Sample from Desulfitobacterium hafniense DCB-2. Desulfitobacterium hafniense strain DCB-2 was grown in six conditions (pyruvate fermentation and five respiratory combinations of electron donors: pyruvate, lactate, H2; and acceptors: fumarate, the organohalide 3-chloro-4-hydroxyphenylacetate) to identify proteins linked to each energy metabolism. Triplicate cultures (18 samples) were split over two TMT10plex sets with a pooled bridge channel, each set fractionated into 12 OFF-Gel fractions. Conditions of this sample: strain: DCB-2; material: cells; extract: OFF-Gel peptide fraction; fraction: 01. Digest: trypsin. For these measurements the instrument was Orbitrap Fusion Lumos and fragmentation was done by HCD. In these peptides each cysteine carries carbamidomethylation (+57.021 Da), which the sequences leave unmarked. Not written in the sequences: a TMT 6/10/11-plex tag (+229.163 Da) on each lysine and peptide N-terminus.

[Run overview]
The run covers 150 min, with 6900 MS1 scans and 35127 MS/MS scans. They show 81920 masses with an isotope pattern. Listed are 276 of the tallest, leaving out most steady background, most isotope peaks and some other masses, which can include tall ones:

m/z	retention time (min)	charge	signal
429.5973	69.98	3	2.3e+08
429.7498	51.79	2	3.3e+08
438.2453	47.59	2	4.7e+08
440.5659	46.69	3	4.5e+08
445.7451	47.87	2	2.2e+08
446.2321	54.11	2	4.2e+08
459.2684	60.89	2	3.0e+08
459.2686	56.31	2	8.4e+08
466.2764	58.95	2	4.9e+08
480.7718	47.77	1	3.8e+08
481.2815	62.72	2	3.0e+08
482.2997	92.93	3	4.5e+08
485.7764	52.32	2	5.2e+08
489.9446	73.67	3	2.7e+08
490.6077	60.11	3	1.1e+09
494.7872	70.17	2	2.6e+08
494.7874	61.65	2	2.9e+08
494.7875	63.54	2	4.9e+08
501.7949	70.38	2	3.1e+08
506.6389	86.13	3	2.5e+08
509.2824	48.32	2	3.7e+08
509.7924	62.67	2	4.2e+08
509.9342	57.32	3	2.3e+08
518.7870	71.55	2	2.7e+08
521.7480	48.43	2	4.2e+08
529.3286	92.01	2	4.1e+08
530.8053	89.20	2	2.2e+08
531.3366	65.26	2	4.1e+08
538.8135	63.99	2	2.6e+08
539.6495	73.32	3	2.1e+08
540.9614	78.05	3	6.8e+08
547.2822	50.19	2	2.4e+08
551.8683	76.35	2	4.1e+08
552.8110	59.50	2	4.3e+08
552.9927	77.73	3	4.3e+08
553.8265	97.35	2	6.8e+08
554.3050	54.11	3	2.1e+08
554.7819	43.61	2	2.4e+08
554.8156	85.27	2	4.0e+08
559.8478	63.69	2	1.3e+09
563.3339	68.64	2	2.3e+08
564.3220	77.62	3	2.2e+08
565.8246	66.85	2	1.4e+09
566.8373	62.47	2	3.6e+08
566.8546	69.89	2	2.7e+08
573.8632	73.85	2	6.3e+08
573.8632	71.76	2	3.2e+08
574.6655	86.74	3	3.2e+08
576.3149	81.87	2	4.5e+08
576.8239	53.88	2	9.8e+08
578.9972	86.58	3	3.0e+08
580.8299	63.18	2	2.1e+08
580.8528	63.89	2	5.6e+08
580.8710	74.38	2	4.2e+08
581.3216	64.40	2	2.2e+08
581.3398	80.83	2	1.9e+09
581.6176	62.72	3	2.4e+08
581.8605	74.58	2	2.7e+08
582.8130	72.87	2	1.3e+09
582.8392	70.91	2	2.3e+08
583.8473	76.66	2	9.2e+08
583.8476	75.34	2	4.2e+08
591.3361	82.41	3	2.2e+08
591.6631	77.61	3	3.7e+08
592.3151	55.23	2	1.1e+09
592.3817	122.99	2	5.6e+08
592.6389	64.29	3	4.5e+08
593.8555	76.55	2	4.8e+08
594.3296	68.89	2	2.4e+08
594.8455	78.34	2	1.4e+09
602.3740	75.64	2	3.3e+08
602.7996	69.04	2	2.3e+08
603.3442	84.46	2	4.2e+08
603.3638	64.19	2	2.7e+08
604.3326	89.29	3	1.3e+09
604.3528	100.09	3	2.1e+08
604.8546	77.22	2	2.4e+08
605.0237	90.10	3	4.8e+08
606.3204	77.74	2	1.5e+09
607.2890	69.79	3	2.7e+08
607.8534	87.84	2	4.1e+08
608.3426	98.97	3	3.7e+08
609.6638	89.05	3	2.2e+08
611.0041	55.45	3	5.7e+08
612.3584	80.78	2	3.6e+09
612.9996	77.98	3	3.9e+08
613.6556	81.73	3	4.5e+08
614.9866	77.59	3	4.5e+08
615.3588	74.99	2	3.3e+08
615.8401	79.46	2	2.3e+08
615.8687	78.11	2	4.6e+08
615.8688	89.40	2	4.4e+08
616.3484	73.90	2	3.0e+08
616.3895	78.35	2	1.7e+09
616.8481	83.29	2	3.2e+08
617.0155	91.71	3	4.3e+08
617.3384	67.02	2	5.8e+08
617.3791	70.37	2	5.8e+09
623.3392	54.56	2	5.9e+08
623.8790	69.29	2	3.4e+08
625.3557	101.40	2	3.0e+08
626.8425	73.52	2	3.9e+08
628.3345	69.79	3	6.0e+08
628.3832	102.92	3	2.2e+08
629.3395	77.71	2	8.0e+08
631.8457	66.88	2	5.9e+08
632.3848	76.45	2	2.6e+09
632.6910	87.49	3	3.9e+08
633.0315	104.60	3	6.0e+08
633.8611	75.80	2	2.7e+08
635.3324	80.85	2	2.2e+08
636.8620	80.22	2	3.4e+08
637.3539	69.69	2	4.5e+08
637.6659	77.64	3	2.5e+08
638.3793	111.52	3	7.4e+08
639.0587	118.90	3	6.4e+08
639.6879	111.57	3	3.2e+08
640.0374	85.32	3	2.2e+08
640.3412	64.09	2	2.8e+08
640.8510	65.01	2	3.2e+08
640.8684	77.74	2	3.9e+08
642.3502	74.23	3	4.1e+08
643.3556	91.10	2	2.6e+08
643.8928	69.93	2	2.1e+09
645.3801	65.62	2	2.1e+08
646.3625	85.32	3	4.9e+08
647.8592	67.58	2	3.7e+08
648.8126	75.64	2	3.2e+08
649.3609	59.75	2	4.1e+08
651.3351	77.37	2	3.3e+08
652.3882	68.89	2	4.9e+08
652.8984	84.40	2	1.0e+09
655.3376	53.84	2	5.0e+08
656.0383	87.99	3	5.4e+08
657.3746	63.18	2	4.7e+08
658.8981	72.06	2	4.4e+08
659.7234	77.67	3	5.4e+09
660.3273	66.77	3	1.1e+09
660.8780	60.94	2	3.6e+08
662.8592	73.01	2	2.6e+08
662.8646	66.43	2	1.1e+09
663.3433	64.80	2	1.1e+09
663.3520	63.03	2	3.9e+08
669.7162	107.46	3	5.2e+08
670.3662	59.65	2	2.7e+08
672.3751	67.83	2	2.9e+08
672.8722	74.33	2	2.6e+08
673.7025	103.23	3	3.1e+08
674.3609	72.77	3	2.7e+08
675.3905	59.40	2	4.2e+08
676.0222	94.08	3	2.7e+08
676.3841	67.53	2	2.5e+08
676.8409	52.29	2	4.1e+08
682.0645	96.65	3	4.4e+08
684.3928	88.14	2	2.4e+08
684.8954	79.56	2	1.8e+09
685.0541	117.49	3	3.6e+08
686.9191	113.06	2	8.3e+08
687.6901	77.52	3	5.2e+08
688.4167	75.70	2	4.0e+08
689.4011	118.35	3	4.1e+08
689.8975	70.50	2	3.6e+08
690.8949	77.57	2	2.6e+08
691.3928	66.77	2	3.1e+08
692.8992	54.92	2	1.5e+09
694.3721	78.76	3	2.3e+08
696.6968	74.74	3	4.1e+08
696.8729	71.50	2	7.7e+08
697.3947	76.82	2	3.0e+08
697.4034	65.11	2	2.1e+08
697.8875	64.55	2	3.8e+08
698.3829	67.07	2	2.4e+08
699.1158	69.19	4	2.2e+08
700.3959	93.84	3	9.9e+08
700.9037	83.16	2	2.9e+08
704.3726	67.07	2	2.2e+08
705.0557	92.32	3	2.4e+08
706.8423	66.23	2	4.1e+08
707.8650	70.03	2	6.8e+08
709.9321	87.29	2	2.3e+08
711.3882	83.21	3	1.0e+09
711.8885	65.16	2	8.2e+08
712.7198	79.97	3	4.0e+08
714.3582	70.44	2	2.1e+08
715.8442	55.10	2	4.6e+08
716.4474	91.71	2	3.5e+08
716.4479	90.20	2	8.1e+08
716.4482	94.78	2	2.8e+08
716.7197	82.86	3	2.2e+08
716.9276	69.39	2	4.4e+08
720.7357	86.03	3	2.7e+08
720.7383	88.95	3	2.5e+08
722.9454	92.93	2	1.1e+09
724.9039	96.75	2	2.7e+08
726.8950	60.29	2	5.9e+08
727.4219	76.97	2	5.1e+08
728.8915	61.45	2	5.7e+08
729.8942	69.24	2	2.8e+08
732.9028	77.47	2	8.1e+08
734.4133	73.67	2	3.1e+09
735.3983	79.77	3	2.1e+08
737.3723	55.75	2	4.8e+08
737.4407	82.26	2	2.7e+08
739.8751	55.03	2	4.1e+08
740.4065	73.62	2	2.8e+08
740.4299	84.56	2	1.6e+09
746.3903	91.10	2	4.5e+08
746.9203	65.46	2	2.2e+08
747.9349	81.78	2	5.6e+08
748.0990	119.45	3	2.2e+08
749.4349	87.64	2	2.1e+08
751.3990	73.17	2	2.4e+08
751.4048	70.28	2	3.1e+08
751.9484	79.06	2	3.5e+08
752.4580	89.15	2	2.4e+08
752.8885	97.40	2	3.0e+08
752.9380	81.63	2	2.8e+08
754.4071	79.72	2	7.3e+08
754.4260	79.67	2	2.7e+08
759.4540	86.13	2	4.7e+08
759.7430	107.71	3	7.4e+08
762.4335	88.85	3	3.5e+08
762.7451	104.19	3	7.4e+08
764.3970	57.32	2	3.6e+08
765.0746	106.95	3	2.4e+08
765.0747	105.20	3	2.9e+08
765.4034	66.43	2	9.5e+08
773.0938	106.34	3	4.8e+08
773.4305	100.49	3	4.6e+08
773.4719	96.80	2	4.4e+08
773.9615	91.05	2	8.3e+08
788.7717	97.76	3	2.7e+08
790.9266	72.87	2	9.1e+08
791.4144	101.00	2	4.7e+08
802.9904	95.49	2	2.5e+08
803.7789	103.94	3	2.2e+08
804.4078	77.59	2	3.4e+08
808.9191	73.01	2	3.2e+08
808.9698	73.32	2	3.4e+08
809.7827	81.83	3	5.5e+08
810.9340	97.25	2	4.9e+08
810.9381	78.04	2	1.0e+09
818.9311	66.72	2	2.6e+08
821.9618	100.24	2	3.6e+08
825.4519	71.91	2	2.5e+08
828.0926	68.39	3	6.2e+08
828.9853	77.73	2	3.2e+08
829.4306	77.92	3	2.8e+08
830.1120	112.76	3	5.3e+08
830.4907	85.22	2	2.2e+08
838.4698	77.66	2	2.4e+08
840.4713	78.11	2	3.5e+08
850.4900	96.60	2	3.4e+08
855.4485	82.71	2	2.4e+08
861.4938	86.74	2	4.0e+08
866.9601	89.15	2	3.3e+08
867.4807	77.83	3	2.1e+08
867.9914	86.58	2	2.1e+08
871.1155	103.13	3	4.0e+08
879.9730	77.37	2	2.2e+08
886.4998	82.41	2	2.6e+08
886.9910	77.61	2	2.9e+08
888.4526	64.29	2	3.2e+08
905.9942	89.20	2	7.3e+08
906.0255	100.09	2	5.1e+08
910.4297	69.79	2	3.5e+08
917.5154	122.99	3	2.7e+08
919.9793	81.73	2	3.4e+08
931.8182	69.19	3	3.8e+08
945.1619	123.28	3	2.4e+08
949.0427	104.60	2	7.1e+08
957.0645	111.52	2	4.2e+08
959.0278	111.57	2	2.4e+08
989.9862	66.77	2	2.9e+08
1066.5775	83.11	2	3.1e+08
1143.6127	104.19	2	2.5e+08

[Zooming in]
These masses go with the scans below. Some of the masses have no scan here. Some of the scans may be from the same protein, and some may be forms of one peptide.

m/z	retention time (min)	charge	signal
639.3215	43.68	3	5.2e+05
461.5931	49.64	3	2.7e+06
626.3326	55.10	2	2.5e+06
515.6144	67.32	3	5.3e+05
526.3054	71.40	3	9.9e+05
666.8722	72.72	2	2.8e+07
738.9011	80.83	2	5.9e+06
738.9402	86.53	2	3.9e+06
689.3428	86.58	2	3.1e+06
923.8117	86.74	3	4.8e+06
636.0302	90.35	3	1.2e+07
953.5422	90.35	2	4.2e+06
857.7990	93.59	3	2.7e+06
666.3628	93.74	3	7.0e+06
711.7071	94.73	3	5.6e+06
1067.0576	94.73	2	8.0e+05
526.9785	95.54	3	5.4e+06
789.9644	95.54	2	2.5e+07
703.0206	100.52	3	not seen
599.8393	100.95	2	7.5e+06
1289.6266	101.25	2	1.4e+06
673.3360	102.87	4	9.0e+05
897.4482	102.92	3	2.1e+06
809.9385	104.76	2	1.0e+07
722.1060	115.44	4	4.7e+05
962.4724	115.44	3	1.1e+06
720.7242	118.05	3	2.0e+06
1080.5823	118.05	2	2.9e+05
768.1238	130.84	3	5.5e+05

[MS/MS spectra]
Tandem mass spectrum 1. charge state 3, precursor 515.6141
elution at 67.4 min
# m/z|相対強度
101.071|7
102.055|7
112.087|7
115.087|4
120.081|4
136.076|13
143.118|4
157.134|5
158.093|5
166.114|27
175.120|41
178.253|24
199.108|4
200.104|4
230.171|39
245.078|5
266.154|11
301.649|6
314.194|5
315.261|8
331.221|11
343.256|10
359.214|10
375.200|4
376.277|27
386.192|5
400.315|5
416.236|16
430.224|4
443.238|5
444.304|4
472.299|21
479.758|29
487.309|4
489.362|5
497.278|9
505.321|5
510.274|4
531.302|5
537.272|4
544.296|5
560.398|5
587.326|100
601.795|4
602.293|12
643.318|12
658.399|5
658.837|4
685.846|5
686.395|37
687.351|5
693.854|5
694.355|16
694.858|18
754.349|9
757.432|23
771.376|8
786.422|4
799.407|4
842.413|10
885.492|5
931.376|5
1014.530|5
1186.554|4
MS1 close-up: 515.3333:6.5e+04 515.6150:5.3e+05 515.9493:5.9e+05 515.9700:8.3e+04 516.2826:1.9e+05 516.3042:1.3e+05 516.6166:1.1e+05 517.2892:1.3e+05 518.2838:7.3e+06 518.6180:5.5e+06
Leading candidate: IEDVAQEAERR
Estimated probability: 0.99
Protein: 2-hydroxyglutaryl-CoA dehydratase D-component (Dhaf_4399, B8FVK2)
Marked peaks: Imm-Q (101.071), Imm-E (102.055), Imm-R-NH3 (112.087), y1-NH3 (158.093), y2²⁺ (166.114), y1 (175.120), AQ internal (200.104), cleaved tag (230.171), ED internal (245.078), y4²⁺ (266.154), y2-NH3 (314.194), a1 (315.261), y2 (331.221), b1 (343.256), y6-NH3²⁺ (386.192), y7²⁺ (430.224), y3-NH3 (443.238), a2 (444.304), b2 (472.299), y8²⁺ (479.758), y4 (531.302), y9²⁺ (537.272), b3 (587.326), y10²⁺ (601.795), y5-NH3 (643.318), a4 (658.399), b4 (686.395), b5 (757.432), y6-NH3 (771.376), y7-NH3 (842.413), b6 (885.492), b7 (1014.530)

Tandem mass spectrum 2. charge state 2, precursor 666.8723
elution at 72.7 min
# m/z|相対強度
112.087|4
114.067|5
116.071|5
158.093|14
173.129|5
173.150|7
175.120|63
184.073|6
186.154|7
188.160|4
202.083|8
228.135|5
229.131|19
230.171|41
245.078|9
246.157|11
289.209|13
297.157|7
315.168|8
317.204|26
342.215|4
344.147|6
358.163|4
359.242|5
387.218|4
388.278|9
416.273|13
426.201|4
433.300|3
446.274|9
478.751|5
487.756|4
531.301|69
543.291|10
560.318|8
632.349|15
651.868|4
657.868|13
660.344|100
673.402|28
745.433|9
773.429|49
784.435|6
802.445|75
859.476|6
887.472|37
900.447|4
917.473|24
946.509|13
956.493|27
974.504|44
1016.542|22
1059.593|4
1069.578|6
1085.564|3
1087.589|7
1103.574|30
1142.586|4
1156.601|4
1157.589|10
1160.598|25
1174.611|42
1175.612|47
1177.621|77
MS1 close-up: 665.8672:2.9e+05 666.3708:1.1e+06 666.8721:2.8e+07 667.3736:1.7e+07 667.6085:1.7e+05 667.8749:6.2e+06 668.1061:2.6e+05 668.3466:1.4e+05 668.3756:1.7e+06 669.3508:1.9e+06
Leading candidate: SVDEINSIAR
Estimated probability: 0.99
Protein: Superfamily I DNA/RNA helicase (Dhaf_0634, B8FV53)
Marked peaks: Imm-R-NH3 (112.087), y1-NH3 (158.093), y1 (175.120), NS-H2O internal (184.073), NS internal (202.083), IN internal (228.135), y2-NH3 (229.131), cleaved tag (230.171), DE internal (245.078), y2 (246.157), a1 (289.209), INS-H2O internal (297.157), INS internal (315.168), b1 (317.204), y3-NH3 (342.215), VDE internal (344.147), DEI internal (358.163), y3 (359.242), a2 (388.278), b2 (416.273), y4 (446.274), b3 (531.301), y5-NH3 (543.291), y5 (560.318), a4 (632.349), p-H2O²⁺ (657.868), b4 (660.344), y6 (673.402), a5 (745.433), b5 (773.429), y7-H2O (784.435), y7 (802.445), a6 (859.476), b6 (887.472), y8-NH3 (900.447), y8 (917.473), a7 (946.509), b7-H2O (956.493), b7 (974.504), y9 (1016.542), a8 (1059.593), b8-H2O (1069.578), b8 (1087.589)

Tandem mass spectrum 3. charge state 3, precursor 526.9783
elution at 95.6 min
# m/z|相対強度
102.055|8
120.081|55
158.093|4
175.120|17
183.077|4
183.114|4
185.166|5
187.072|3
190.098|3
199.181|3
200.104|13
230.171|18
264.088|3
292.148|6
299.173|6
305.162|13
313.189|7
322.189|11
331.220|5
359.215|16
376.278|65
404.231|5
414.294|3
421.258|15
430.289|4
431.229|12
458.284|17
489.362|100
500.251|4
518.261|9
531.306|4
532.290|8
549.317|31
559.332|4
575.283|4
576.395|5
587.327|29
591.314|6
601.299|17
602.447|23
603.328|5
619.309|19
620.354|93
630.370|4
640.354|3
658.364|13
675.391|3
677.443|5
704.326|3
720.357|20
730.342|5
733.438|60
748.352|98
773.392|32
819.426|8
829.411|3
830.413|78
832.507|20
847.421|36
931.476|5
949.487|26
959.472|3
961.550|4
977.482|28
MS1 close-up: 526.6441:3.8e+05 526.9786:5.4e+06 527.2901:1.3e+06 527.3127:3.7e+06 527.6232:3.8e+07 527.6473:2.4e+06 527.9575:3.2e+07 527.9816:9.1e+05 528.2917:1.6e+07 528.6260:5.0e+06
Leading candidate: EVEADGFILK
Estimated probability: 0.99
Protein: UspA domain protein (Dhaf_1164, B8G108)
Marked peaks: Imm-E (102.055), Imm-F (120.081), AD internal (187.072), cleaved tag (230.171), a1 (331.220), b1 (359.215), y1 (376.278), a2 (430.289), b2 (458.284), y2 (489.362), a3 (559.332), b3 (587.327), y3 (602.447), a4 (630.370), b4-H2O (640.354), b4 (658.364), b5 (773.392), b6 (830.413), a7 (949.487), b7-H2O (959.472), b7 (977.482)
Apparently also in the isolation window: SDSTEVIAQVFR, 3+, precursor 527.62. Ions: y1 (175.120), y2 (322.189), y3 (421.258), y4 (549.317), y5 (620.354), y6 (733.438), y7 (832.507), y8 (961.550)

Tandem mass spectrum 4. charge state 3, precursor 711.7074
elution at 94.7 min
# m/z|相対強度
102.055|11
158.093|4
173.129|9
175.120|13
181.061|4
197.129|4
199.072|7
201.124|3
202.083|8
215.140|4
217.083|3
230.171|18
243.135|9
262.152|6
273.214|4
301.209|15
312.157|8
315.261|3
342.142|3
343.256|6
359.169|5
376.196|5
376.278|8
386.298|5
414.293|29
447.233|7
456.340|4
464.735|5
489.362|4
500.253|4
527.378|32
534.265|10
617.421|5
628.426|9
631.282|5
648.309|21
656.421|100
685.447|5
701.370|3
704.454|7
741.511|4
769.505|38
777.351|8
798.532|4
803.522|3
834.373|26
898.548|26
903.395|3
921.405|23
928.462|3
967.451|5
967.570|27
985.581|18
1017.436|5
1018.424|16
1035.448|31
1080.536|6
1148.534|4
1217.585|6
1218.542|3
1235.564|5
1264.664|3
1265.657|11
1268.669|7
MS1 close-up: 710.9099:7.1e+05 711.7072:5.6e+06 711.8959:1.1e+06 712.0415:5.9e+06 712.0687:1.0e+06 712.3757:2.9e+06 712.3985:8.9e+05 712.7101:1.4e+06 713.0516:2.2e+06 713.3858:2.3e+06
Leading candidate: AILELESLNSGENSANSR
Estimated probability: 0.99
Protein: Superfamily I DNA/RNA helicase (Dhaf_0634, B8FV53)
Marked peaks: Imm-E (102.055), y1-NH3 (158.093), SL-CO internal (173.129), y1 (175.120), ES-H2O internal (199.072), SL internal (201.124), NS internal (202.083), LE-CO internal (215.140), ES internal (217.083), cleaved tag (230.171), LE internal (243.135), y2 (262.152), a1 (273.214), b1 (301.209), y3-NH3 (359.169), y3 (376.196), a2 (386.298), b2 (414.293), y4 (447.233), b3 (527.378), y5 (534.265), a4 (628.426), y6-NH3 (631.282), y6 (648.309), b4 (656.421), a5 (741.511), b5 (769.505), y7 (777.351), y8 (834.373), b6 (898.548), y9-H2O (903.395), y9 (921.405), b7-H2O (967.570), b7 (985.581), y10-H2O (1017.436), y10-NH3 (1018.424), y10 (1035.448), y11 (1148.534), y12-NH3 (1218.542), y12 (1235.564)

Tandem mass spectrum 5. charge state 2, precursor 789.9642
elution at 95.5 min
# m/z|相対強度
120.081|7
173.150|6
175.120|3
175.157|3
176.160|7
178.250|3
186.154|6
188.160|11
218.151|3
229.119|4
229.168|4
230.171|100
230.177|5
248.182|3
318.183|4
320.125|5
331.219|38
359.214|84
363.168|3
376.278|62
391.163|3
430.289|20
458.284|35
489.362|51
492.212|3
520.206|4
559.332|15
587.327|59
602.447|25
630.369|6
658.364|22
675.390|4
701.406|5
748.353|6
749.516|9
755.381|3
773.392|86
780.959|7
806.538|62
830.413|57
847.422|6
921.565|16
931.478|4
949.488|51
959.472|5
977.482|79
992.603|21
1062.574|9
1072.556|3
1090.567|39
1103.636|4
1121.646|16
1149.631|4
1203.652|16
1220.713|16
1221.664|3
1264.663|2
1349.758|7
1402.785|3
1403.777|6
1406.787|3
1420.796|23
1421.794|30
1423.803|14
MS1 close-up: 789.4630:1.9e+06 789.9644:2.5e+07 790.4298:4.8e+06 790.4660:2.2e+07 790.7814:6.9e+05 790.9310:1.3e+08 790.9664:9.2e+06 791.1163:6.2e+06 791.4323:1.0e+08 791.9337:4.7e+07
The same neutral mass as scan 3, in a different charge state and at about the same time. Recurring here: scan 3's b3, b4, b5, b6, b7, y1, y2 and y3.
Leading candidate: EVEADGFILK
Estimated probability: 0.99
Protein: UspA domain protein (Dhaf_1164, B8G108)
Marked peaks: Imm-F (120.081), VE internal (229.119), cleaved tag (230.171), GFI internal (318.183), DGF internal (320.125), a1 (331.219), b1 (359.214), y1 (376.278), ADGF internal (391.163), a2 (430.289), b2 (458.284), y2 (489.362), a3 (559.332), b3 (587.327), y3 (602.447), a4 (630.369), b4 (658.364), y4 (749.516), b5-H2O (755.381), b5 (773.392), p-H2O²⁺ (780.959), y5 (806.538), b6 (830.413), y6 (921.565), a7 (949.488), b7-H2O (959.472), b7 (977.482), y7 (992.603), a8 (1062.574), b8-H2O (1072.556), b8 (1090.567), y8-H2O (1103.636), y8 (1121.646), b9 (1203.652), y9 (1220.713)

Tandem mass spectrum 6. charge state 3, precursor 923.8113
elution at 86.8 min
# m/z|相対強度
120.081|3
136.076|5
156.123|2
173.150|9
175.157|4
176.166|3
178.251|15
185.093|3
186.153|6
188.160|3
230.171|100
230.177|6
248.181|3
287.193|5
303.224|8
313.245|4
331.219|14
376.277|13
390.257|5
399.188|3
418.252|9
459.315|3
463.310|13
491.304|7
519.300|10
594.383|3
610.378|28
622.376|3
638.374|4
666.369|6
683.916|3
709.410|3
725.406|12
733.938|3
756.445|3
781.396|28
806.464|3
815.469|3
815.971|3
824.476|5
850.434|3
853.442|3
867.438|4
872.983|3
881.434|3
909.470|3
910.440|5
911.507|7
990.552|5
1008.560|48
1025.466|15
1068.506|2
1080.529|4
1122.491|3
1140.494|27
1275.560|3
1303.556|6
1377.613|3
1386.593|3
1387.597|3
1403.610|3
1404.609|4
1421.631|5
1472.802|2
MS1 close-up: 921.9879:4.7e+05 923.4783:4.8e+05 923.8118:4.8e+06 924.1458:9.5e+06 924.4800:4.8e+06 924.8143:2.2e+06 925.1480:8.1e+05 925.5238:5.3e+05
Leading candidate: TSTFDEDDYTKPSVDFSK
Estimated probability: 0.99
Protein: Superfamily I DNA/RNA helicase (Dhaf_0634, B8FV53)
Marked peaks: Imm-F (120.081), Imm-Y (136.076), PS internal (185.093), cleaved tag (230.171), a1 (303.224), b1 (331.219), y1 (376.277), a2 (390.257), PSVD internal (399.188), b2 (418.252), TK internal (459.315), y2 (463.310), a3 (491.304), b3 (519.300), y3 (610.378), YTK internal (622.376), a4 (638.374), b4 (666.369), y4 (725.406), y9²⁺ (733.938), b5 (781.396), y5-H2O (806.464), y10²⁺ (815.469), y10²⁺ 13C (815.971), y5 (824.476), y11²⁺ (872.983), b11²⁺ (881.434), b6 (910.440), y6 (911.507), y7-H2O (990.552), y7 (1008.560), b7 (1025.466), b15²⁺ (1080.529), b8-H2O (1122.491), b8 (1140.494), a9 (1275.560), b9 (1303.556), b10-H2O (1386.593), b10-H2O 13C (1387.597), b10 (1404.609)

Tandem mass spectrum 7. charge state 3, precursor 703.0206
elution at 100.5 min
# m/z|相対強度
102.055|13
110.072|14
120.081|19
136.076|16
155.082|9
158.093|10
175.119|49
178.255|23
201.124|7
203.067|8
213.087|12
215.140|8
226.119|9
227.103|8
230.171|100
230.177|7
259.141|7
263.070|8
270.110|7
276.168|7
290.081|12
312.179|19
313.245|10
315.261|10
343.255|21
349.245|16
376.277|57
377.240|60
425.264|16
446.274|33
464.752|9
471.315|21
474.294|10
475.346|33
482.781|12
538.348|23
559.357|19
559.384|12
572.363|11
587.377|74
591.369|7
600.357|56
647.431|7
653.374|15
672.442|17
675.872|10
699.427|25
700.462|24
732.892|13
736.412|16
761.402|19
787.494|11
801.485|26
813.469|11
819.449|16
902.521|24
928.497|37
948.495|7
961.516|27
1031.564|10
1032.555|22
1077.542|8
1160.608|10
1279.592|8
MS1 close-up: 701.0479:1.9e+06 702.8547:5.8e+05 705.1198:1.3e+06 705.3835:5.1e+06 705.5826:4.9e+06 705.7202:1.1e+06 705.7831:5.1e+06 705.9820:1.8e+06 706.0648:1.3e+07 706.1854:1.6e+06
Leading candidate: FPLLSDEEM(ox)M(ox)DLLHR
Estimated probability: 0.99
Protein: RNA polymerase sigma factor (Dhaf_3442, B8FPM8)
Marked peaks: Imm-E (102.055), Imm-H (110.072), Imm-F (120.081), y1-NH3 (158.093), y1 (175.119), cleaved tag (230.171), y2 (312.179), a1 (349.245), b1 (377.240), y3 (425.264), b2 (474.294), y4 (538.348), a3 (559.384), b3 (587.377), y5 (653.374), b4 (700.462), y6-CH4SO (736.412), b5 (787.494), b6 (902.521), b7 (1031.564), b8 (1160.608)

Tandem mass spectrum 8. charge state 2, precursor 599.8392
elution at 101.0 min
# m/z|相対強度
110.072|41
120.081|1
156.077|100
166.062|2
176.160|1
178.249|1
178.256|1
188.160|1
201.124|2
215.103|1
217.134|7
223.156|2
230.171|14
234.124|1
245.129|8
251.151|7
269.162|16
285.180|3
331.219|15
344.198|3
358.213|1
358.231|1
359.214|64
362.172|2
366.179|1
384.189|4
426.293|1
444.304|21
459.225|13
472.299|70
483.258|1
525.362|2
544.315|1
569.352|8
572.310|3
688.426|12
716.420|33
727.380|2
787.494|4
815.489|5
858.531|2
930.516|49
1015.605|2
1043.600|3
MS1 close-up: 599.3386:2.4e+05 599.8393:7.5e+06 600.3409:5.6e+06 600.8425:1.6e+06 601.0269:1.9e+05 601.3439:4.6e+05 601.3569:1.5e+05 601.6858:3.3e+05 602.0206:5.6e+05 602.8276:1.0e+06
Leading candidate: EIPFVDLH
Estimated probability: 0.99
Protein: UspA domain protein (Dhaf_1164, B8G108)
Marked peaks: Imm-H (110.072), Imm-F (120.081), y1 (156.077), VD internal (215.103), PF-CO internal (217.134), cleaved tag (230.171), PF internal (245.129), y2-H2O (251.151), y2 (269.162), a1 (331.219), PFV internal (344.198), IPF internal (358.213), b1 (359.214), FVD internal (362.172), y3-H2O (366.179), y3 (384.189), a2 (444.304), PFVD internal (459.225), b2 (472.299), y4 (483.258), b3 (569.352), PFVDL internal (572.310), a4 (688.426), b4 (716.420), y6 (727.380), a5 (787.494), b5 (815.489), b6 (930.516), a7 (1015.605), b7 (1043.600)

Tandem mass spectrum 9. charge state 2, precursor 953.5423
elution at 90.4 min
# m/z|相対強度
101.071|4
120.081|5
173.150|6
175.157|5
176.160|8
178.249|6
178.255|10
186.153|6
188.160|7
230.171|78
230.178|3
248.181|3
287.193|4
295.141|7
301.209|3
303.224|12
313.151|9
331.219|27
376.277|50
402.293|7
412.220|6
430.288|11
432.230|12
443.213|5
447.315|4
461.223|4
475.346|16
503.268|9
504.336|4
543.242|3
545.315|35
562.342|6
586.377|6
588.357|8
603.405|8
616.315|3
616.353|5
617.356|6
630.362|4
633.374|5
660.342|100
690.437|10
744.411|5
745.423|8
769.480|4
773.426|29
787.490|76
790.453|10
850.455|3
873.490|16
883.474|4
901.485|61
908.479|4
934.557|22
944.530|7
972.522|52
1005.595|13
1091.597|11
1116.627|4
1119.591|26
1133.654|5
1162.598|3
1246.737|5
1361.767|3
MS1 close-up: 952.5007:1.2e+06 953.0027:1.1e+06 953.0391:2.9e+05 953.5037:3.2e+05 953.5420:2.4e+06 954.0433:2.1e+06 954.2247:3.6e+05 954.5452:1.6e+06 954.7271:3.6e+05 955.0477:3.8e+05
Leading candidate: TVDDLQAFPSQVK
Estimated probability: 0.99
Protein: Radical SAM domain protein (Dhaf_4173, B8FTT9)
Marked peaks: Imm-Q (101.071), Imm-F (120.081), cleaved tag (230.171), PSQ-H2O internal (295.141), a1 (303.224), PSQ internal (313.151), b1 (331.219), y1 (376.277), a2 (402.293), PSQV internal (412.220), b2 (430.288), VDDL internal (443.213), y2 (475.346), b3 (545.315), y3-NH3 (586.377), y3 (603.405), b4 (660.342), y4 (690.437), y5-H2O (769.480), b5 (773.426), y5 (787.490), a6 (873.490), b6-H2O (883.474), b6 (901.485), y6 (934.557), p-H2O²⁺ (944.530), b7 (972.522), y7 (1005.595), a8 (1091.597), y8-NH3 (1116.627), b8 (1119.591), y8 (1133.654), y9 (1246.737), y10 (1361.767)
Apparently also in the isolation window: SDALQYFSAEGEK, 2+, precursor 952.00. Ions: b2 (432.230), b3 (503.268), y3 (562.342), b4 (616.353), b5 (744.411)

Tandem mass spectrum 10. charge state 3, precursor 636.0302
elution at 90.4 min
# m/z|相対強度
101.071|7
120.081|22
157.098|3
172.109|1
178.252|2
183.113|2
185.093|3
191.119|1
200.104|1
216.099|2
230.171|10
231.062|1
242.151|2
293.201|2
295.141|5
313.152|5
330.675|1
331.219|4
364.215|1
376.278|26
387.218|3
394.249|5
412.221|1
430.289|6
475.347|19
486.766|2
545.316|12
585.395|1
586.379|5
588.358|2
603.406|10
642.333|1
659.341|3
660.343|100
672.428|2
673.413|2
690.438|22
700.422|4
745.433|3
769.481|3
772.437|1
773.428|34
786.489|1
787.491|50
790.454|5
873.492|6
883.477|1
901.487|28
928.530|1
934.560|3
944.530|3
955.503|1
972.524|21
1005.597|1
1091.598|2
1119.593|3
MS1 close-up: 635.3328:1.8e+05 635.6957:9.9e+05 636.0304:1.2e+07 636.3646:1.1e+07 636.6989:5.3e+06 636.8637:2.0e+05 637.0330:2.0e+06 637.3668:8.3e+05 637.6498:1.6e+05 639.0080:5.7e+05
The same neutral mass as scan 9, at another charge and at about the same time. The peaks in common include that scan's b8, y1, y2, y3, y4, y5, y6 and y7.
Leading candidate: TVDDLQAFPSQVK
Estimated probability: 0.99
Protein: Radical SAM domain protein (Dhaf_4173, B8FTT9)
Marked peaks: Imm-Q (101.071), Imm-F (120.081), PS-CO internal (157.098), QA-CO internal (172.109), PS internal (185.093), QA internal (200.104), SQ internal (216.099), cleaved tag (230.171), DD internal (231.062), LQ internal (242.151), PSQ-H2O internal (295.141), PSQ internal (313.152), b1 (331.219), y1 (376.278), y5²⁺ (394.249), PSQV internal (412.221), b2 (430.289), y2 (475.347), b3 (545.316), y3-H2O (585.395), y3-NH3 (586.379), y3 (603.406), b4-H2O (642.333), b4 (660.343), y4-H2O (672.428), y4-NH3 (673.413), y4 (690.438), a5 (745.433), y5-H2O (769.481), b5 (773.428), y5 (787.491), a6 (873.492), b6-H2O (883.477), b6 (901.487), y6 (934.560), a7 (944.530), b7-NH3 (955.503), b7 (972.524), y7 (1005.597), a8 (1091.598), b8 (1119.593)

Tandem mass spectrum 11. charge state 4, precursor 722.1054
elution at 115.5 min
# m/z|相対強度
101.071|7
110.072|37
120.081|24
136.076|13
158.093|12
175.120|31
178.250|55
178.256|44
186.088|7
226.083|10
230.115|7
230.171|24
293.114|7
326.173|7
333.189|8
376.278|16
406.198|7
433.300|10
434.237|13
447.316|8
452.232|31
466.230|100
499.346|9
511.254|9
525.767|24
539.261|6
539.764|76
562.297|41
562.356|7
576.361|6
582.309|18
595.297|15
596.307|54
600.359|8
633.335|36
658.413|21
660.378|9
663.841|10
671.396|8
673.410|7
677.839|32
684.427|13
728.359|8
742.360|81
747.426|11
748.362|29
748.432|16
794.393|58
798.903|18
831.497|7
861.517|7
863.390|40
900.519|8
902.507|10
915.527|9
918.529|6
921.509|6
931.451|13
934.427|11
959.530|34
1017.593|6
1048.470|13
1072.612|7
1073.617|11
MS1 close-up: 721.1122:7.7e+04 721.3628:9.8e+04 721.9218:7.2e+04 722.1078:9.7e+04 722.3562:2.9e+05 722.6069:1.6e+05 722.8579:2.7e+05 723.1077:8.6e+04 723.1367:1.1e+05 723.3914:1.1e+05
Leading candidate: YSDQAHFIYELLQNADDAGATSAR
Estimated probability: 0.99
Protein: Superfamily I DNA/RNA helicase (Dhaf_0634, B8FV53)
Marked peaks: Imm-Q (101.071), Imm-H (110.072), Imm-F (120.081), Imm-Y (136.076), y1-NH3 (158.093), y1 (175.120), NA internal (186.088), GAT internal (230.115), cleaved tag (230.171), YE internal (293.114), y3 (333.189), IYE internal (406.198), y4 (434.237), b6²⁺ (466.230), b7²⁺ (539.764), y6 (562.297), b3 (595.297), b8²⁺ (596.307), y7 (633.335), b9²⁺ (677.839), b10²⁺ (742.360), y8 (748.362), b5 (794.393), b11²⁺ (798.903), y9 (863.390), b6 (931.451), y10 (934.427), y11 (1048.470)

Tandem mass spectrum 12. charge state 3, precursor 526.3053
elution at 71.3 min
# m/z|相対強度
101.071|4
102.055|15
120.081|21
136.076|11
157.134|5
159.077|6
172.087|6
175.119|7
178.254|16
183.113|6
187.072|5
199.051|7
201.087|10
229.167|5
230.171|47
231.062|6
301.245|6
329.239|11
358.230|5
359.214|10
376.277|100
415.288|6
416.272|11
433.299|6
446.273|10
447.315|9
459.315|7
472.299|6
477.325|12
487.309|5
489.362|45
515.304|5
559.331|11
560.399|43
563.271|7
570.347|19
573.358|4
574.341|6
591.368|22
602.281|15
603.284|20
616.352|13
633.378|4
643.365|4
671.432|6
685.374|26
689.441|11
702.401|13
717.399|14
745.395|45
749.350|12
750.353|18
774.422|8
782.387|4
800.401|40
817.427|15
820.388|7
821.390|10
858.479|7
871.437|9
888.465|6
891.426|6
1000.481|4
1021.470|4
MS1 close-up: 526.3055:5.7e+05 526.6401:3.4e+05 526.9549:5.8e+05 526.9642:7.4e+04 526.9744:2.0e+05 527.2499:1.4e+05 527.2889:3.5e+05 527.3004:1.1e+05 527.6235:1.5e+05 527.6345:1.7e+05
Leading candidate: ELSGELQNTK
Estimated probability: 0.99
Protein: Radical SAM domain protein (Dhaf_4173, B8FTT9)
Marked peaks: Imm-Q (101.071), Imm-E (102.055), cleaved tag (230.171), b1 (359.214), y1 (376.277), y2-H2O (459.315), b2 (472.299), y2 (477.325), b3 (559.331), y3-H2O (573.358), y3-NH3 (574.341), y3 (591.368), b4 (616.352), y4-NH3 (702.401), a5 (717.399), b5 (745.395), b6 (858.479)

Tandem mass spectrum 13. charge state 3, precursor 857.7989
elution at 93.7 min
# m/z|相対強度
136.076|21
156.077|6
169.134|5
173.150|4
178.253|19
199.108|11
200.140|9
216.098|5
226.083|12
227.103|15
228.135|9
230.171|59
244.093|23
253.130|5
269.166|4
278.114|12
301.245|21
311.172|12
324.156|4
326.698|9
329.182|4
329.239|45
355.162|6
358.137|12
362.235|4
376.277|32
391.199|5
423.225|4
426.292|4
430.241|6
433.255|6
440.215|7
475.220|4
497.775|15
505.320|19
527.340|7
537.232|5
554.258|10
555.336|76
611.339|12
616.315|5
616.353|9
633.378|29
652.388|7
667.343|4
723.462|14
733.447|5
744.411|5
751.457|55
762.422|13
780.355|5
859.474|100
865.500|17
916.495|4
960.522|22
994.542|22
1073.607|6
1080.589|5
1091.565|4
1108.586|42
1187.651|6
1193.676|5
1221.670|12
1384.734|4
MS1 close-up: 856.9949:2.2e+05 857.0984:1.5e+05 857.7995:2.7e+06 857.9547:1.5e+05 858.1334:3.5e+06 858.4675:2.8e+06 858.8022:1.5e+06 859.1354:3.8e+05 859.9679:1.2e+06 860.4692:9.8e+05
Leading candidate: VPEPVNENIYNLTPEQEK
Estimated probability: 0.99
Protein: Glutamine synthetase (Dhaf_0994, B8FYG7)
Marked peaks: Imm-Y (136.076), TP internal (199.108), NI-CO internal (200.140), NE-CO internal (216.098), NE-H2O internal (226.083), PE internal (227.103), NI internal (228.135), cleaved tag (230.171), NE internal (244.093), YN internal (278.114), a1 (301.245), PVN internal (311.172), PEP internal (324.156), NLT internal (329.182), b1 (329.239), PEQ internal (355.162), NEN internal (358.137), y1 (376.277), NIY internal (391.199), PEPV internal (423.225), b2 (426.292), y5²⁺ (430.241), EPVN internal (440.215), y2 (505.320), a3 (527.340), PVNEN internal (554.258), b3 (555.336), y3-NH3 (616.353), y3 (633.378), b4 (652.388), y9-NH3²⁺ (667.343), a5 (723.462), b5-H2O (733.447), y4-H2O (744.411), b5 (751.457), y4 (762.422), y5 (859.474), b6 (865.500), y6 (960.522), b7 (994.542), y7 (1073.607), a8 (1080.589), b8-NH3 (1091.565), b8 (1108.586), y8 (1187.651), a9 (1193.676), b9 (1221.670), b10 (1384.734)

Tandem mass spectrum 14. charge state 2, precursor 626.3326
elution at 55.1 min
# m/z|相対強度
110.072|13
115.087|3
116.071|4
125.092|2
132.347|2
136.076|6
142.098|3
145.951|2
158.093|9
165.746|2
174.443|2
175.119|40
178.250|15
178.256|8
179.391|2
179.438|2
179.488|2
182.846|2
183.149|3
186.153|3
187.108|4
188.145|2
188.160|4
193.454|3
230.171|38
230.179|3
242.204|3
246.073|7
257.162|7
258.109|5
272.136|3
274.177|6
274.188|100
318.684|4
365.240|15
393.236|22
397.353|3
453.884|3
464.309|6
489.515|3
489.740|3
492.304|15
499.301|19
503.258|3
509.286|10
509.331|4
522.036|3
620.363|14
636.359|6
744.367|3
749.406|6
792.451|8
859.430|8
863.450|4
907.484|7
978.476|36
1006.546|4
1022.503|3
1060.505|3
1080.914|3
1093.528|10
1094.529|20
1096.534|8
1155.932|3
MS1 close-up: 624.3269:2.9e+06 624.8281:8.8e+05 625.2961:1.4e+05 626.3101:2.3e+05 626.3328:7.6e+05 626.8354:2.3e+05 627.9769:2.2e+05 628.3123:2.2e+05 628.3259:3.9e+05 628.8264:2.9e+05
Leading candidate: YVQENDVR
Estimated probability: 0.99
Protein: Glutamine synthetase (Dhaf_0994, B8FYG7)
Marked peaks: Imm-Y (136.076), y1-NH3 (158.093), y1 (175.119), cleaved tag (230.171), y2-NH3 (257.162), QE internal (258.109), y2 (274.188), a1 (365.240), b1 (393.236), a2 (464.309), b2 (492.304), y4 (503.258), b3 (620.363), b4 (749.406), y7 (859.430), b5 (863.450), b6 (978.476)

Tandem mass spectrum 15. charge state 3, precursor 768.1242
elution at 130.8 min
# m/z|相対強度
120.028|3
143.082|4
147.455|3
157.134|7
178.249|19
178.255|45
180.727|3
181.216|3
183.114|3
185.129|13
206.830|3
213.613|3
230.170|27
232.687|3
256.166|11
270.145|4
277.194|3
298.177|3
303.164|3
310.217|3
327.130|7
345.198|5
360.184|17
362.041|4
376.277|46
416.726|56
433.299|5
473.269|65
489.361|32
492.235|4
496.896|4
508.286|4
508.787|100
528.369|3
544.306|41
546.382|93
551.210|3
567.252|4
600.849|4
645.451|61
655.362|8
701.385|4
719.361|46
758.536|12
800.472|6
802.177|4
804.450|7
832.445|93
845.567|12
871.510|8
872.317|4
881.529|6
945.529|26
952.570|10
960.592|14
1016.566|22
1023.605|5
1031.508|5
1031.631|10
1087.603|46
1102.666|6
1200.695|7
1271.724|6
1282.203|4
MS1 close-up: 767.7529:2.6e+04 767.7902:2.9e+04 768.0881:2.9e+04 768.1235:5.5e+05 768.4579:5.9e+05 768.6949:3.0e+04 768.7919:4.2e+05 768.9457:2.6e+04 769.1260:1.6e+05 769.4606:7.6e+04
Leading candidate: DM(ox)INLLAALAADSIVGLK
Estimated probability: 0.99
Protein: Superfamily I DNA/RNA helicase (Dhaf_0634, B8FV53)
Marked peaks: AA internal (143.082), LA-CO internal (157.134), LA internal (185.129), cleaved tag (230.170), LAA internal (256.166), b1 (345.198), y1 (376.277), y2 (489.361), b2 (492.235), y3-H2O (528.369), y3 (546.382), y4 (645.451), b4-CH4SO (655.362), b4 (719.361), y5 (758.536), a5 (804.450), b5 (832.445), y6 (845.567), b6-CH4SO (881.529), b6 (945.529), b7-CH4SO (952.570), y7 (960.592), b7 (1016.566), b8-CH4SO (1023.605), y8 (1031.631), b8 (1087.603), y9 (1102.666), b9 (1200.695), b10 (1271.724)

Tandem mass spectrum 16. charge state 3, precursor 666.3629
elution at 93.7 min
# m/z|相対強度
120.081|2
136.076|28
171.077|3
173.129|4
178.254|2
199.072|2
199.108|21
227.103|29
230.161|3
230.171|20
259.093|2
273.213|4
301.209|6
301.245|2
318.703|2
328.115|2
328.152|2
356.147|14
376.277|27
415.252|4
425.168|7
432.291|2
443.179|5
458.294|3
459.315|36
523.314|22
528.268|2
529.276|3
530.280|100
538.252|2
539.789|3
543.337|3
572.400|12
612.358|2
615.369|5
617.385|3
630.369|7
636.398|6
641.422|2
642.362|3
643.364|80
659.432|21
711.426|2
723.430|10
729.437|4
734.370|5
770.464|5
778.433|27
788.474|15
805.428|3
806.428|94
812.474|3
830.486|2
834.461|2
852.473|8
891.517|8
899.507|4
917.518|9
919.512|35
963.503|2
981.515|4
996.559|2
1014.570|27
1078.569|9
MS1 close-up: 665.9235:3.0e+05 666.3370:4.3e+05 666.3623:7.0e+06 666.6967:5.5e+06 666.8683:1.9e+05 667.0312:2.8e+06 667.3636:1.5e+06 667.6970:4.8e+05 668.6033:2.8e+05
Leading candidate: ANDLYLPEESLM(ox)K
Estimated probability: 0.99
Protein: Superfamily I DNA/RNA helicase (Dhaf_0634, B8FV53)
Marked peaks: Imm-Y (136.076), PE-CO internal (199.108), PE internal (227.103), cleaved tag (230.171), EE internal (259.093), a1 (273.213), b1 (301.209), y3²⁺ (318.703), PEE internal (356.147), y1 (376.277), b2 (415.252), PEES internal (443.179), y2-CH4SO (459.315), y2 (523.314), b3 (530.280), y7²⁺ (539.789), y3-CH4SO (572.400), a4 (615.369), y3 (636.398), b4 (643.364), y4-CH4SO (659.432), y4 (723.430), a5 (778.433), y5-CH4SO (788.474), b5 (806.428), y5-H2O (834.461), y5 (852.473), a6 (891.517), y6-CH4SO (917.518), b6 (919.512), y6-H2O (963.503), y6 (981.515), y7-CH4SO (1014.570), y7 (1078.569)

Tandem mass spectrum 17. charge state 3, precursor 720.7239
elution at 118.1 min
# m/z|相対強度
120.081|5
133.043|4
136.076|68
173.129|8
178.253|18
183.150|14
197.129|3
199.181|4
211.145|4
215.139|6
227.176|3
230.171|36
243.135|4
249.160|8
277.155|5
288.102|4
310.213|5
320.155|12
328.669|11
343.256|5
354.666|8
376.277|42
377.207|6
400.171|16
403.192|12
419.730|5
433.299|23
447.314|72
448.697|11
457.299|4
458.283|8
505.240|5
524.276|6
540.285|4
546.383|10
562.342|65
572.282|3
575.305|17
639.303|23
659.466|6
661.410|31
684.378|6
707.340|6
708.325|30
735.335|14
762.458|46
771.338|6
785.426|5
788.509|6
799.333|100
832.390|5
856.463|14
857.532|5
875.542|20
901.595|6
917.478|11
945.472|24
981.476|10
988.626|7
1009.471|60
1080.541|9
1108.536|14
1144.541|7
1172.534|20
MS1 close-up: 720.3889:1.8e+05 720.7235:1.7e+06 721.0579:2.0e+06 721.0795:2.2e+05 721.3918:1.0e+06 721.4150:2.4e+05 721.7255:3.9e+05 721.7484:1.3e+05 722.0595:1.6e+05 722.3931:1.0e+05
Leading candidate: M(ox)FDCPLYILTVDAK
Estimated probability: 0.99
Protein: UspA domain protein (Dhaf_1164, B8G108)
Marked peaks: Imm-F (120.081), Imm-C(cam) (133.043), Imm-Y (136.076), PL-CO internal (183.150), LT-H2O internal (197.129), IL-CO internal (199.181), PL internal (211.145), LT internal (215.139), IL internal (227.176), cleaved tag (230.171), LY-CO internal (249.160), LY internal (277.155), y1 (376.277), b1 (377.207), y2 (447.314), b2 (524.276), y3 (562.342), b3-CH4SO (575.305), b3 (639.303), y4 (661.410), b4-CH4SO (735.335), y5 (762.458), a4 (771.338), b4 (799.333), b5-CH4SO (832.390), y6-H2O (857.532), y6 (875.542), b6-CH4SO (945.472), a6 (981.476), y7 (988.626), b6 (1009.471), b7-CH4SO (1108.536), a7 (1144.541), b7 (1172.534)

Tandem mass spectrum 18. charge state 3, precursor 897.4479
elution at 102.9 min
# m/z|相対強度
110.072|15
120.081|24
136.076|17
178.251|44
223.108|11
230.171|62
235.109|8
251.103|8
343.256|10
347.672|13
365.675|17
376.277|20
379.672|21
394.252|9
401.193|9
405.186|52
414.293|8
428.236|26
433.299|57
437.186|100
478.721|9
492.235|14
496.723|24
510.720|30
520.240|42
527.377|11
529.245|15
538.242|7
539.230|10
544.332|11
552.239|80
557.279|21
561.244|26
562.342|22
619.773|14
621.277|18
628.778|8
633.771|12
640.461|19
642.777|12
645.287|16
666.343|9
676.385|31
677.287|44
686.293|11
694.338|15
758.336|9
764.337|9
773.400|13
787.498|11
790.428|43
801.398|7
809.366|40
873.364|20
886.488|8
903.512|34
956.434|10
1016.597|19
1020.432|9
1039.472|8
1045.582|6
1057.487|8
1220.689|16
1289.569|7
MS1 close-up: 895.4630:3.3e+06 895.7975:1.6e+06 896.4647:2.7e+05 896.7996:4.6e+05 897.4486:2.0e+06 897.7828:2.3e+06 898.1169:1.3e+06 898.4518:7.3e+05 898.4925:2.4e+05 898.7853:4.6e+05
Leading candidate: M(ox)DEHDFTYSVGFLLNNEGK
Estimated probability: 0.99
Protein: Superfamily I DNA/RNA helicase (Dhaf_0634, B8FV53)
Marked peaks: Imm-H (110.072), Imm-F (120.081), Imm-Y (136.076), YS-CO internal (223.108), cleaved tag (230.171), YS internal (251.103), y1 (376.277), b4²⁺ (379.672), b2-CH4SO (428.236), y2 (433.299), b5²⁺ (437.186), b2 (492.235), b6²⁺ (510.720), y3-H2O (544.332), b7-H2O²⁺ (552.239), b3-CH4SO (557.279), b7²⁺ (561.244), y3 (562.342), b3 (621.277), b8-H2O²⁺ (633.771), b8²⁺ (642.777), y4 (676.385), b9-H2O²⁺ (677.287), b9²⁺ (686.293), b4-CH4SO (694.338), b4 (758.336), b11²⁺ (764.337), y5-NH3 (773.400), y5 (790.428), b5-CH4SO (809.366), b5 (873.364), y6-NH3 (886.488), y6 (903.512), b6-CH4SO (956.434), y7 (1016.597), b6 (1020.432), b7-CH4SO (1057.487), y9 (1220.689)

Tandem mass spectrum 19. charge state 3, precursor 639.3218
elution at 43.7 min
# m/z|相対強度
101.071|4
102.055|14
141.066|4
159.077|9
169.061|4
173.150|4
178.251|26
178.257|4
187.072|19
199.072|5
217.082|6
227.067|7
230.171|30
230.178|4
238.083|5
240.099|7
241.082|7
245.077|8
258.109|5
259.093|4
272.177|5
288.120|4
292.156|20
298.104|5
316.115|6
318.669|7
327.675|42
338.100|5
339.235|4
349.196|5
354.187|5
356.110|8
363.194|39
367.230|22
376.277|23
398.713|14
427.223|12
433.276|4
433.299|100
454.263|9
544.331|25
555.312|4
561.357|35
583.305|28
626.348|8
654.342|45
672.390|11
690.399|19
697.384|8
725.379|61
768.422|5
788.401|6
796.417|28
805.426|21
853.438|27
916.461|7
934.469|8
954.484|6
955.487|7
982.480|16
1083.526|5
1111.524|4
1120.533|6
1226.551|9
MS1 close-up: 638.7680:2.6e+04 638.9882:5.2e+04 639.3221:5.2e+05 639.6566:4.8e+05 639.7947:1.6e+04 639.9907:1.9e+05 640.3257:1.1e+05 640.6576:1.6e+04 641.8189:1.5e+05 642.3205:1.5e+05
Leading candidate: HSEAAAGEEDEQGK
Estimated probability: 0.99
Protein: Superfamily I DNA/RNA helicase (Dhaf_0634, B8FV53)
Marked peaks: Imm-Q (101.071), Imm-E (102.055), GE-CO internal (159.077), GE-H2O internal (169.061), GE internal (187.072), SE-H2O internal (199.072), SE internal (217.082), ED-H2O internal (227.067), cleaved tag (230.171), EQ-H2O internal (240.099), EE-H2O internal (241.082), ED internal (245.077), EQ internal (258.109), EE internal (259.093), SEA internal (288.120), b3²⁺ (292.156), GEE-H2O internal (298.104), GEE internal (316.115), b4-H2O²⁺ (318.669), b4²⁺ (327.675), a1 (339.235), b5-H2O²⁺ (354.187), b5²⁺ (363.194), b1 (367.230), y1 (376.277), b6²⁺ (398.713), b7²⁺ (427.223), y2 (433.299), b2 (454.263), y3-NH3 (544.331), a3 (555.312), y3 (561.357), b3 (583.305), a4 (626.348), b4 (654.342), y4-H2O (672.390), y4 (690.399), a5 (697.384), b5 (725.379), a6 (768.422), y5-NH3 (788.401), b6 (796.417), y5 (805.426), b7 (853.438), y6-H2O (916.461), y6 (934.469), a8 (954.484), b8 (982.480), a9 (1083.526), b9 (1111.524), y8 (1120.533), b10 (1226.551)

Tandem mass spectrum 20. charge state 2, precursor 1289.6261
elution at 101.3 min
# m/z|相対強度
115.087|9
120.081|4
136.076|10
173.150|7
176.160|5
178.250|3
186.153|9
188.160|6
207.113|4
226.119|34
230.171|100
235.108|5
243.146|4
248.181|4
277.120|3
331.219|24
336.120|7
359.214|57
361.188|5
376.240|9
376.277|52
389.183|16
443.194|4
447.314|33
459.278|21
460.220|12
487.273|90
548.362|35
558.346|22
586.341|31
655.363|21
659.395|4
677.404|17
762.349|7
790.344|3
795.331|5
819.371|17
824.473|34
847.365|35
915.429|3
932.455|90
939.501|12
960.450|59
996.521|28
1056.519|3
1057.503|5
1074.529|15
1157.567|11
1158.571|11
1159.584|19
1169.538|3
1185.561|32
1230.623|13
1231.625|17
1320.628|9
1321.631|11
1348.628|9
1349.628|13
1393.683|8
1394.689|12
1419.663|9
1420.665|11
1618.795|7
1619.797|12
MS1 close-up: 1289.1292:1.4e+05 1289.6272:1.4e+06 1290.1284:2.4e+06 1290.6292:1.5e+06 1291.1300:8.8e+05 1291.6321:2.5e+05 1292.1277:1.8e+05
Leading candidate: no peptide assigned

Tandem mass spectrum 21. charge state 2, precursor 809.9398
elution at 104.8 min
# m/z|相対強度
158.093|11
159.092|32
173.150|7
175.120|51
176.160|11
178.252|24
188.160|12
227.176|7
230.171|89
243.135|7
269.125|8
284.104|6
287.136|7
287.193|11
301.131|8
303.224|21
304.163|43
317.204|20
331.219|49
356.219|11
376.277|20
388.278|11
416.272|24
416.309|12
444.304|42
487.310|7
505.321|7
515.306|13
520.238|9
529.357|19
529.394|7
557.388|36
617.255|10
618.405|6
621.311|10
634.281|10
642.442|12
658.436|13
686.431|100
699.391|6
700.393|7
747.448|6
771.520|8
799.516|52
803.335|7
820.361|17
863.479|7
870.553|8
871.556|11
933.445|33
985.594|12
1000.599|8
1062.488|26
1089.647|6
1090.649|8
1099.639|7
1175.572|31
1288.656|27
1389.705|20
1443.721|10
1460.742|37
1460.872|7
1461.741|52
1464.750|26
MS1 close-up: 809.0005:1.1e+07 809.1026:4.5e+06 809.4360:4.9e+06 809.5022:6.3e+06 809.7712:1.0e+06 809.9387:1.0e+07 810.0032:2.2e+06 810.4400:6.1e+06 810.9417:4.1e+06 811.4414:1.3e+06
Leading candidate: TLLEIWNSEER
Estimated probability: 0.99
Protein: Radical SAM domain protein (Dhaf_4173, B8FTT9)
Marked peaks: y1-NH3 (158.093), Imm-W (159.092), y1 (175.120), LL internal (227.176), cleaved tag (230.171), LE internal (243.135), y2-NH3 (287.136), WN internal (301.131), a1 (303.224), y2 (304.163), b1 (331.219), LLE internal (356.219), a2 (416.309), b2 (444.304), y4 (520.238), a3 (529.394), b3 (557.388), y5-NH3 (617.255), y5 (634.281), a4 (658.436), b4 (686.431), a5 (771.520), b5 (799.516), y6-NH3 (803.335), y6 (820.361), y7 (933.445), b6 (985.594), y8 (1062.488), b7 (1099.639), y9 (1175.572), y10 (1288.656)

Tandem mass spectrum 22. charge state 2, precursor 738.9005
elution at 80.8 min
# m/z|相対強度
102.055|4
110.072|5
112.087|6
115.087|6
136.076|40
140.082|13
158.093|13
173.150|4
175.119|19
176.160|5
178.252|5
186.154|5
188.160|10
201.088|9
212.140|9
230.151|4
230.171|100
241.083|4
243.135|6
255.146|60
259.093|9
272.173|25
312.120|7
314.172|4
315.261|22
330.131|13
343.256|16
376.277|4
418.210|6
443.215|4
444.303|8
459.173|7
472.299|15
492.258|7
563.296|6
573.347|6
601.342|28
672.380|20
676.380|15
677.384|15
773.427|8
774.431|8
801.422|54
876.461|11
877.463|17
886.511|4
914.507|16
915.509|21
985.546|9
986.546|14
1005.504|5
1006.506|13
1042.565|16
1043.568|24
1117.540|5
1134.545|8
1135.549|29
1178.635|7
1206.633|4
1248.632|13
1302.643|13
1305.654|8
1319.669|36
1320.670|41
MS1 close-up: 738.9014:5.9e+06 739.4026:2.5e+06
Leading candidate: IEEAELAGYPR
Estimated probability: 0.99
Protein: 2-hydroxyglutaryl-CoA dehydratase D-component (Dhaf_4399, B8FVK2)
Marked peaks: Imm-E (102.055), Imm-R-NH3 (112.087), Imm-Y (136.076), y1-NH3 (158.093), y1 (175.119), EA internal (201.088), cleaved tag (230.171), EE-H2O internal (241.083), EL internal (243.135), y2-NH3 (255.146), EE internal (259.093), y2 (272.173), EEA-H2O internal (312.120), AEL internal (314.172), a1 (315.261), EEA internal (330.131), b1 (343.256), y3-NH3 (418.210), EAEL internal (443.215), a2 (444.303), EEAE internal (459.173), b2 (472.299), y4 (492.258), y5 (563.296), a3 (573.347), b3 (601.342), b4 (672.380), y6 (676.380), a5 (773.427), b5 (801.422), y8 (876.461), a6 (886.511), b6 (914.507), b7 (985.546), y9 (1005.504), b8 (1042.565), y10 (1134.545)

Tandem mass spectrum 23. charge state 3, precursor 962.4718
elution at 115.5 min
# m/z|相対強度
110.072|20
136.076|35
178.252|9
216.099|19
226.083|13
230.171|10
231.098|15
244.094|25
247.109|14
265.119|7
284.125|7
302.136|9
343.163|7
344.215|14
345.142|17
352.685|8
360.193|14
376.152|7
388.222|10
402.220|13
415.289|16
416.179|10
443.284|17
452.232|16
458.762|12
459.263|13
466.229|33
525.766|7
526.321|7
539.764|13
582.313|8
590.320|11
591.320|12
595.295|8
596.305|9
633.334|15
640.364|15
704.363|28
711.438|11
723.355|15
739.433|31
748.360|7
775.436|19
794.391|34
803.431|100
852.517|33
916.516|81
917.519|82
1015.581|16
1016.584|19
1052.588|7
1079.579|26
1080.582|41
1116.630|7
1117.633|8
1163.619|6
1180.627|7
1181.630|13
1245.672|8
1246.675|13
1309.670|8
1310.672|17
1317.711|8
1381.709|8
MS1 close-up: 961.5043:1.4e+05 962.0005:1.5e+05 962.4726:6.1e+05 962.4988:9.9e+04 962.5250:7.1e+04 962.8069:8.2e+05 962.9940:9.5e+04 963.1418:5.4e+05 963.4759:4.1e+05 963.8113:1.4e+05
The same neutral mass as scan 11, at another charge and at about the same time. The peaks in common include that scan's b3, b5, b6²⁺, b7²⁺, b8²⁺, y7 and y8.
Leading candidate: YSDQAHFIYELLQNADDAGATSAR
Estimated probability: 0.90
Protein: Superfamily I DNA/RNA helicase (Dhaf_0634, B8FV53)
Marked peaks: Imm-H (110.072), Imm-Y (136.076), cleaved tag (230.171), b6²⁺ (466.229), b7²⁺ (539.764), b3 (595.295), b8²⁺ (596.305), y7 (633.334), b4 (723.355), y8 (748.360), b5 (794.391)

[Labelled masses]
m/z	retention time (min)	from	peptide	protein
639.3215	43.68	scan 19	HSEAAAGEEDEQGK	Superfamily I DNA/RNA helicase (B8FV53)
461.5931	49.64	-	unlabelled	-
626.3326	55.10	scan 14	YVQENDVR	Glutamine synthetase (B8FYG7)
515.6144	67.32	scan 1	IEDVAQEAERR	2-hydroxyglutaryl-CoA dehydratase D-component (B8FVK2)
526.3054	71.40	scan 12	ELSGELQNTK	Radical SAM domain protein (B8FTT9)
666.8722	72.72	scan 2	SVDEINSIAR	Superfamily I DNA/RNA helicase (B8FV53)
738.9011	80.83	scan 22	IEEAELAGYPR	2-hydroxyglutaryl-CoA dehydratase D-component (B8FVK2)
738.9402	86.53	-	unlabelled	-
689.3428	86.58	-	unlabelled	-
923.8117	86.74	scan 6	TSTFDEDDYTKPSVDFSK	Superfamily I DNA/RNA helicase (B8FV53)
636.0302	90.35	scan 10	TVDDLQAFPSQVK	Radical SAM domain protein (B8FTT9)
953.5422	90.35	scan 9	TVDDLQAFPSQVK	Radical SAM domain protein (B8FTT9)
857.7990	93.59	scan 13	VPEPVNENIYNLTPEQEK	Glutamine synthetase (B8FYG7)
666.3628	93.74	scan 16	ANDLYLPEESLM(ox)K	Superfamily I DNA/RNA helicase (B8FV53)
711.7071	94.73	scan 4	AILELESLNSGENSANSR	Superfamily I DNA/RNA helicase (B8FV53)
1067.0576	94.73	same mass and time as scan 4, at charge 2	AILELESLNSGENSANSR	Superfamily I DNA/RNA helicase (B8FV53)
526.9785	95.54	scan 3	EVEADGFILK	UspA domain protein (B8G108)
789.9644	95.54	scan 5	EVEADGFILK	UspA domain protein (B8G108)
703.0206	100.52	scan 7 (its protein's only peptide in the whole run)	FPLLSDEEM(ox)M(ox)DLLHR	RNA polymerase sigma factor (B8FPM8) (rests on one peptide)
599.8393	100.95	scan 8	EIPFVDLH	UspA domain protein (B8G108)
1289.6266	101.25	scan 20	unlabelled	-
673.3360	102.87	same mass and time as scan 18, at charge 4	M(ox)DEHDFTYSVGFLLNNEGK	Superfamily I DNA/RNA helicase (B8FV53)
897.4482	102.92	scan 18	M(ox)DEHDFTYSVGFLLNNEGK	Superfamily I DNA/RNA helicase (B8FV53)
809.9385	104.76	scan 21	TLLEIWNSEER	Radical SAM domain protein (B8FTT9)
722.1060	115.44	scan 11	YSDQAHFIYELLQNADDAGATSAR	Superfamily I DNA/RNA helicase (B8FV53)
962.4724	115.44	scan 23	YSDQAHFIYELLQNADDAGATSAR	Superfamily I DNA/RNA helicase (B8FV53)
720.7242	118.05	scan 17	M(ox)FDCPLYILTVDAK	UspA domain protein (B8G108)
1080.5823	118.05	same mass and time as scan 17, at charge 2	M(ox)FDCPLYILTVDAK	UspA domain protein (B8G108)
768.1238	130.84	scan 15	DM(ox)INLLAALAADSIVGLK	Superfamily I DNA/RNA helicase (B8FV53)

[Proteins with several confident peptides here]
- Scans 1 and 22: 2 peptides of 2-hydroxyglutaryl-CoA dehydratase D-component (Dhaf_4399, B8FVK2). These scans cover residues 40-50 and 267-277 of its 335 residues.
- Scans 2, 4, 6, 11, 15, 16, 18, 19 and 23: 8 peptides of Superfamily I DNA/RNA helicase (Dhaf_0634, B8FV53). These scans cover residues 39-62, 257-275, 321-338, 627-639, 874-887, 925-942, 951-960 and 981-998 of its 1584 residues.
- Scans 3, 5, 8 and 17: 3 peptides of UspA domain protein (Dhaf_1164, B8G108). These scans cover residues 35-48, 70-79 and 127-134 of its 227 residues.
- Scans 9, 10, 12 and 21: 3 peptides of Radical SAM domain protein (Dhaf_4173, B8FTT9). These scans cover residues 63-75, 218-227 and 273-283 of its 344 residues.
- Scans 13 and 14: 2 peptides of Glutamine synthetase (Dhaf_0994, B8FYG7). These scans cover residues 11-18 and 362-379 of its 442 residues.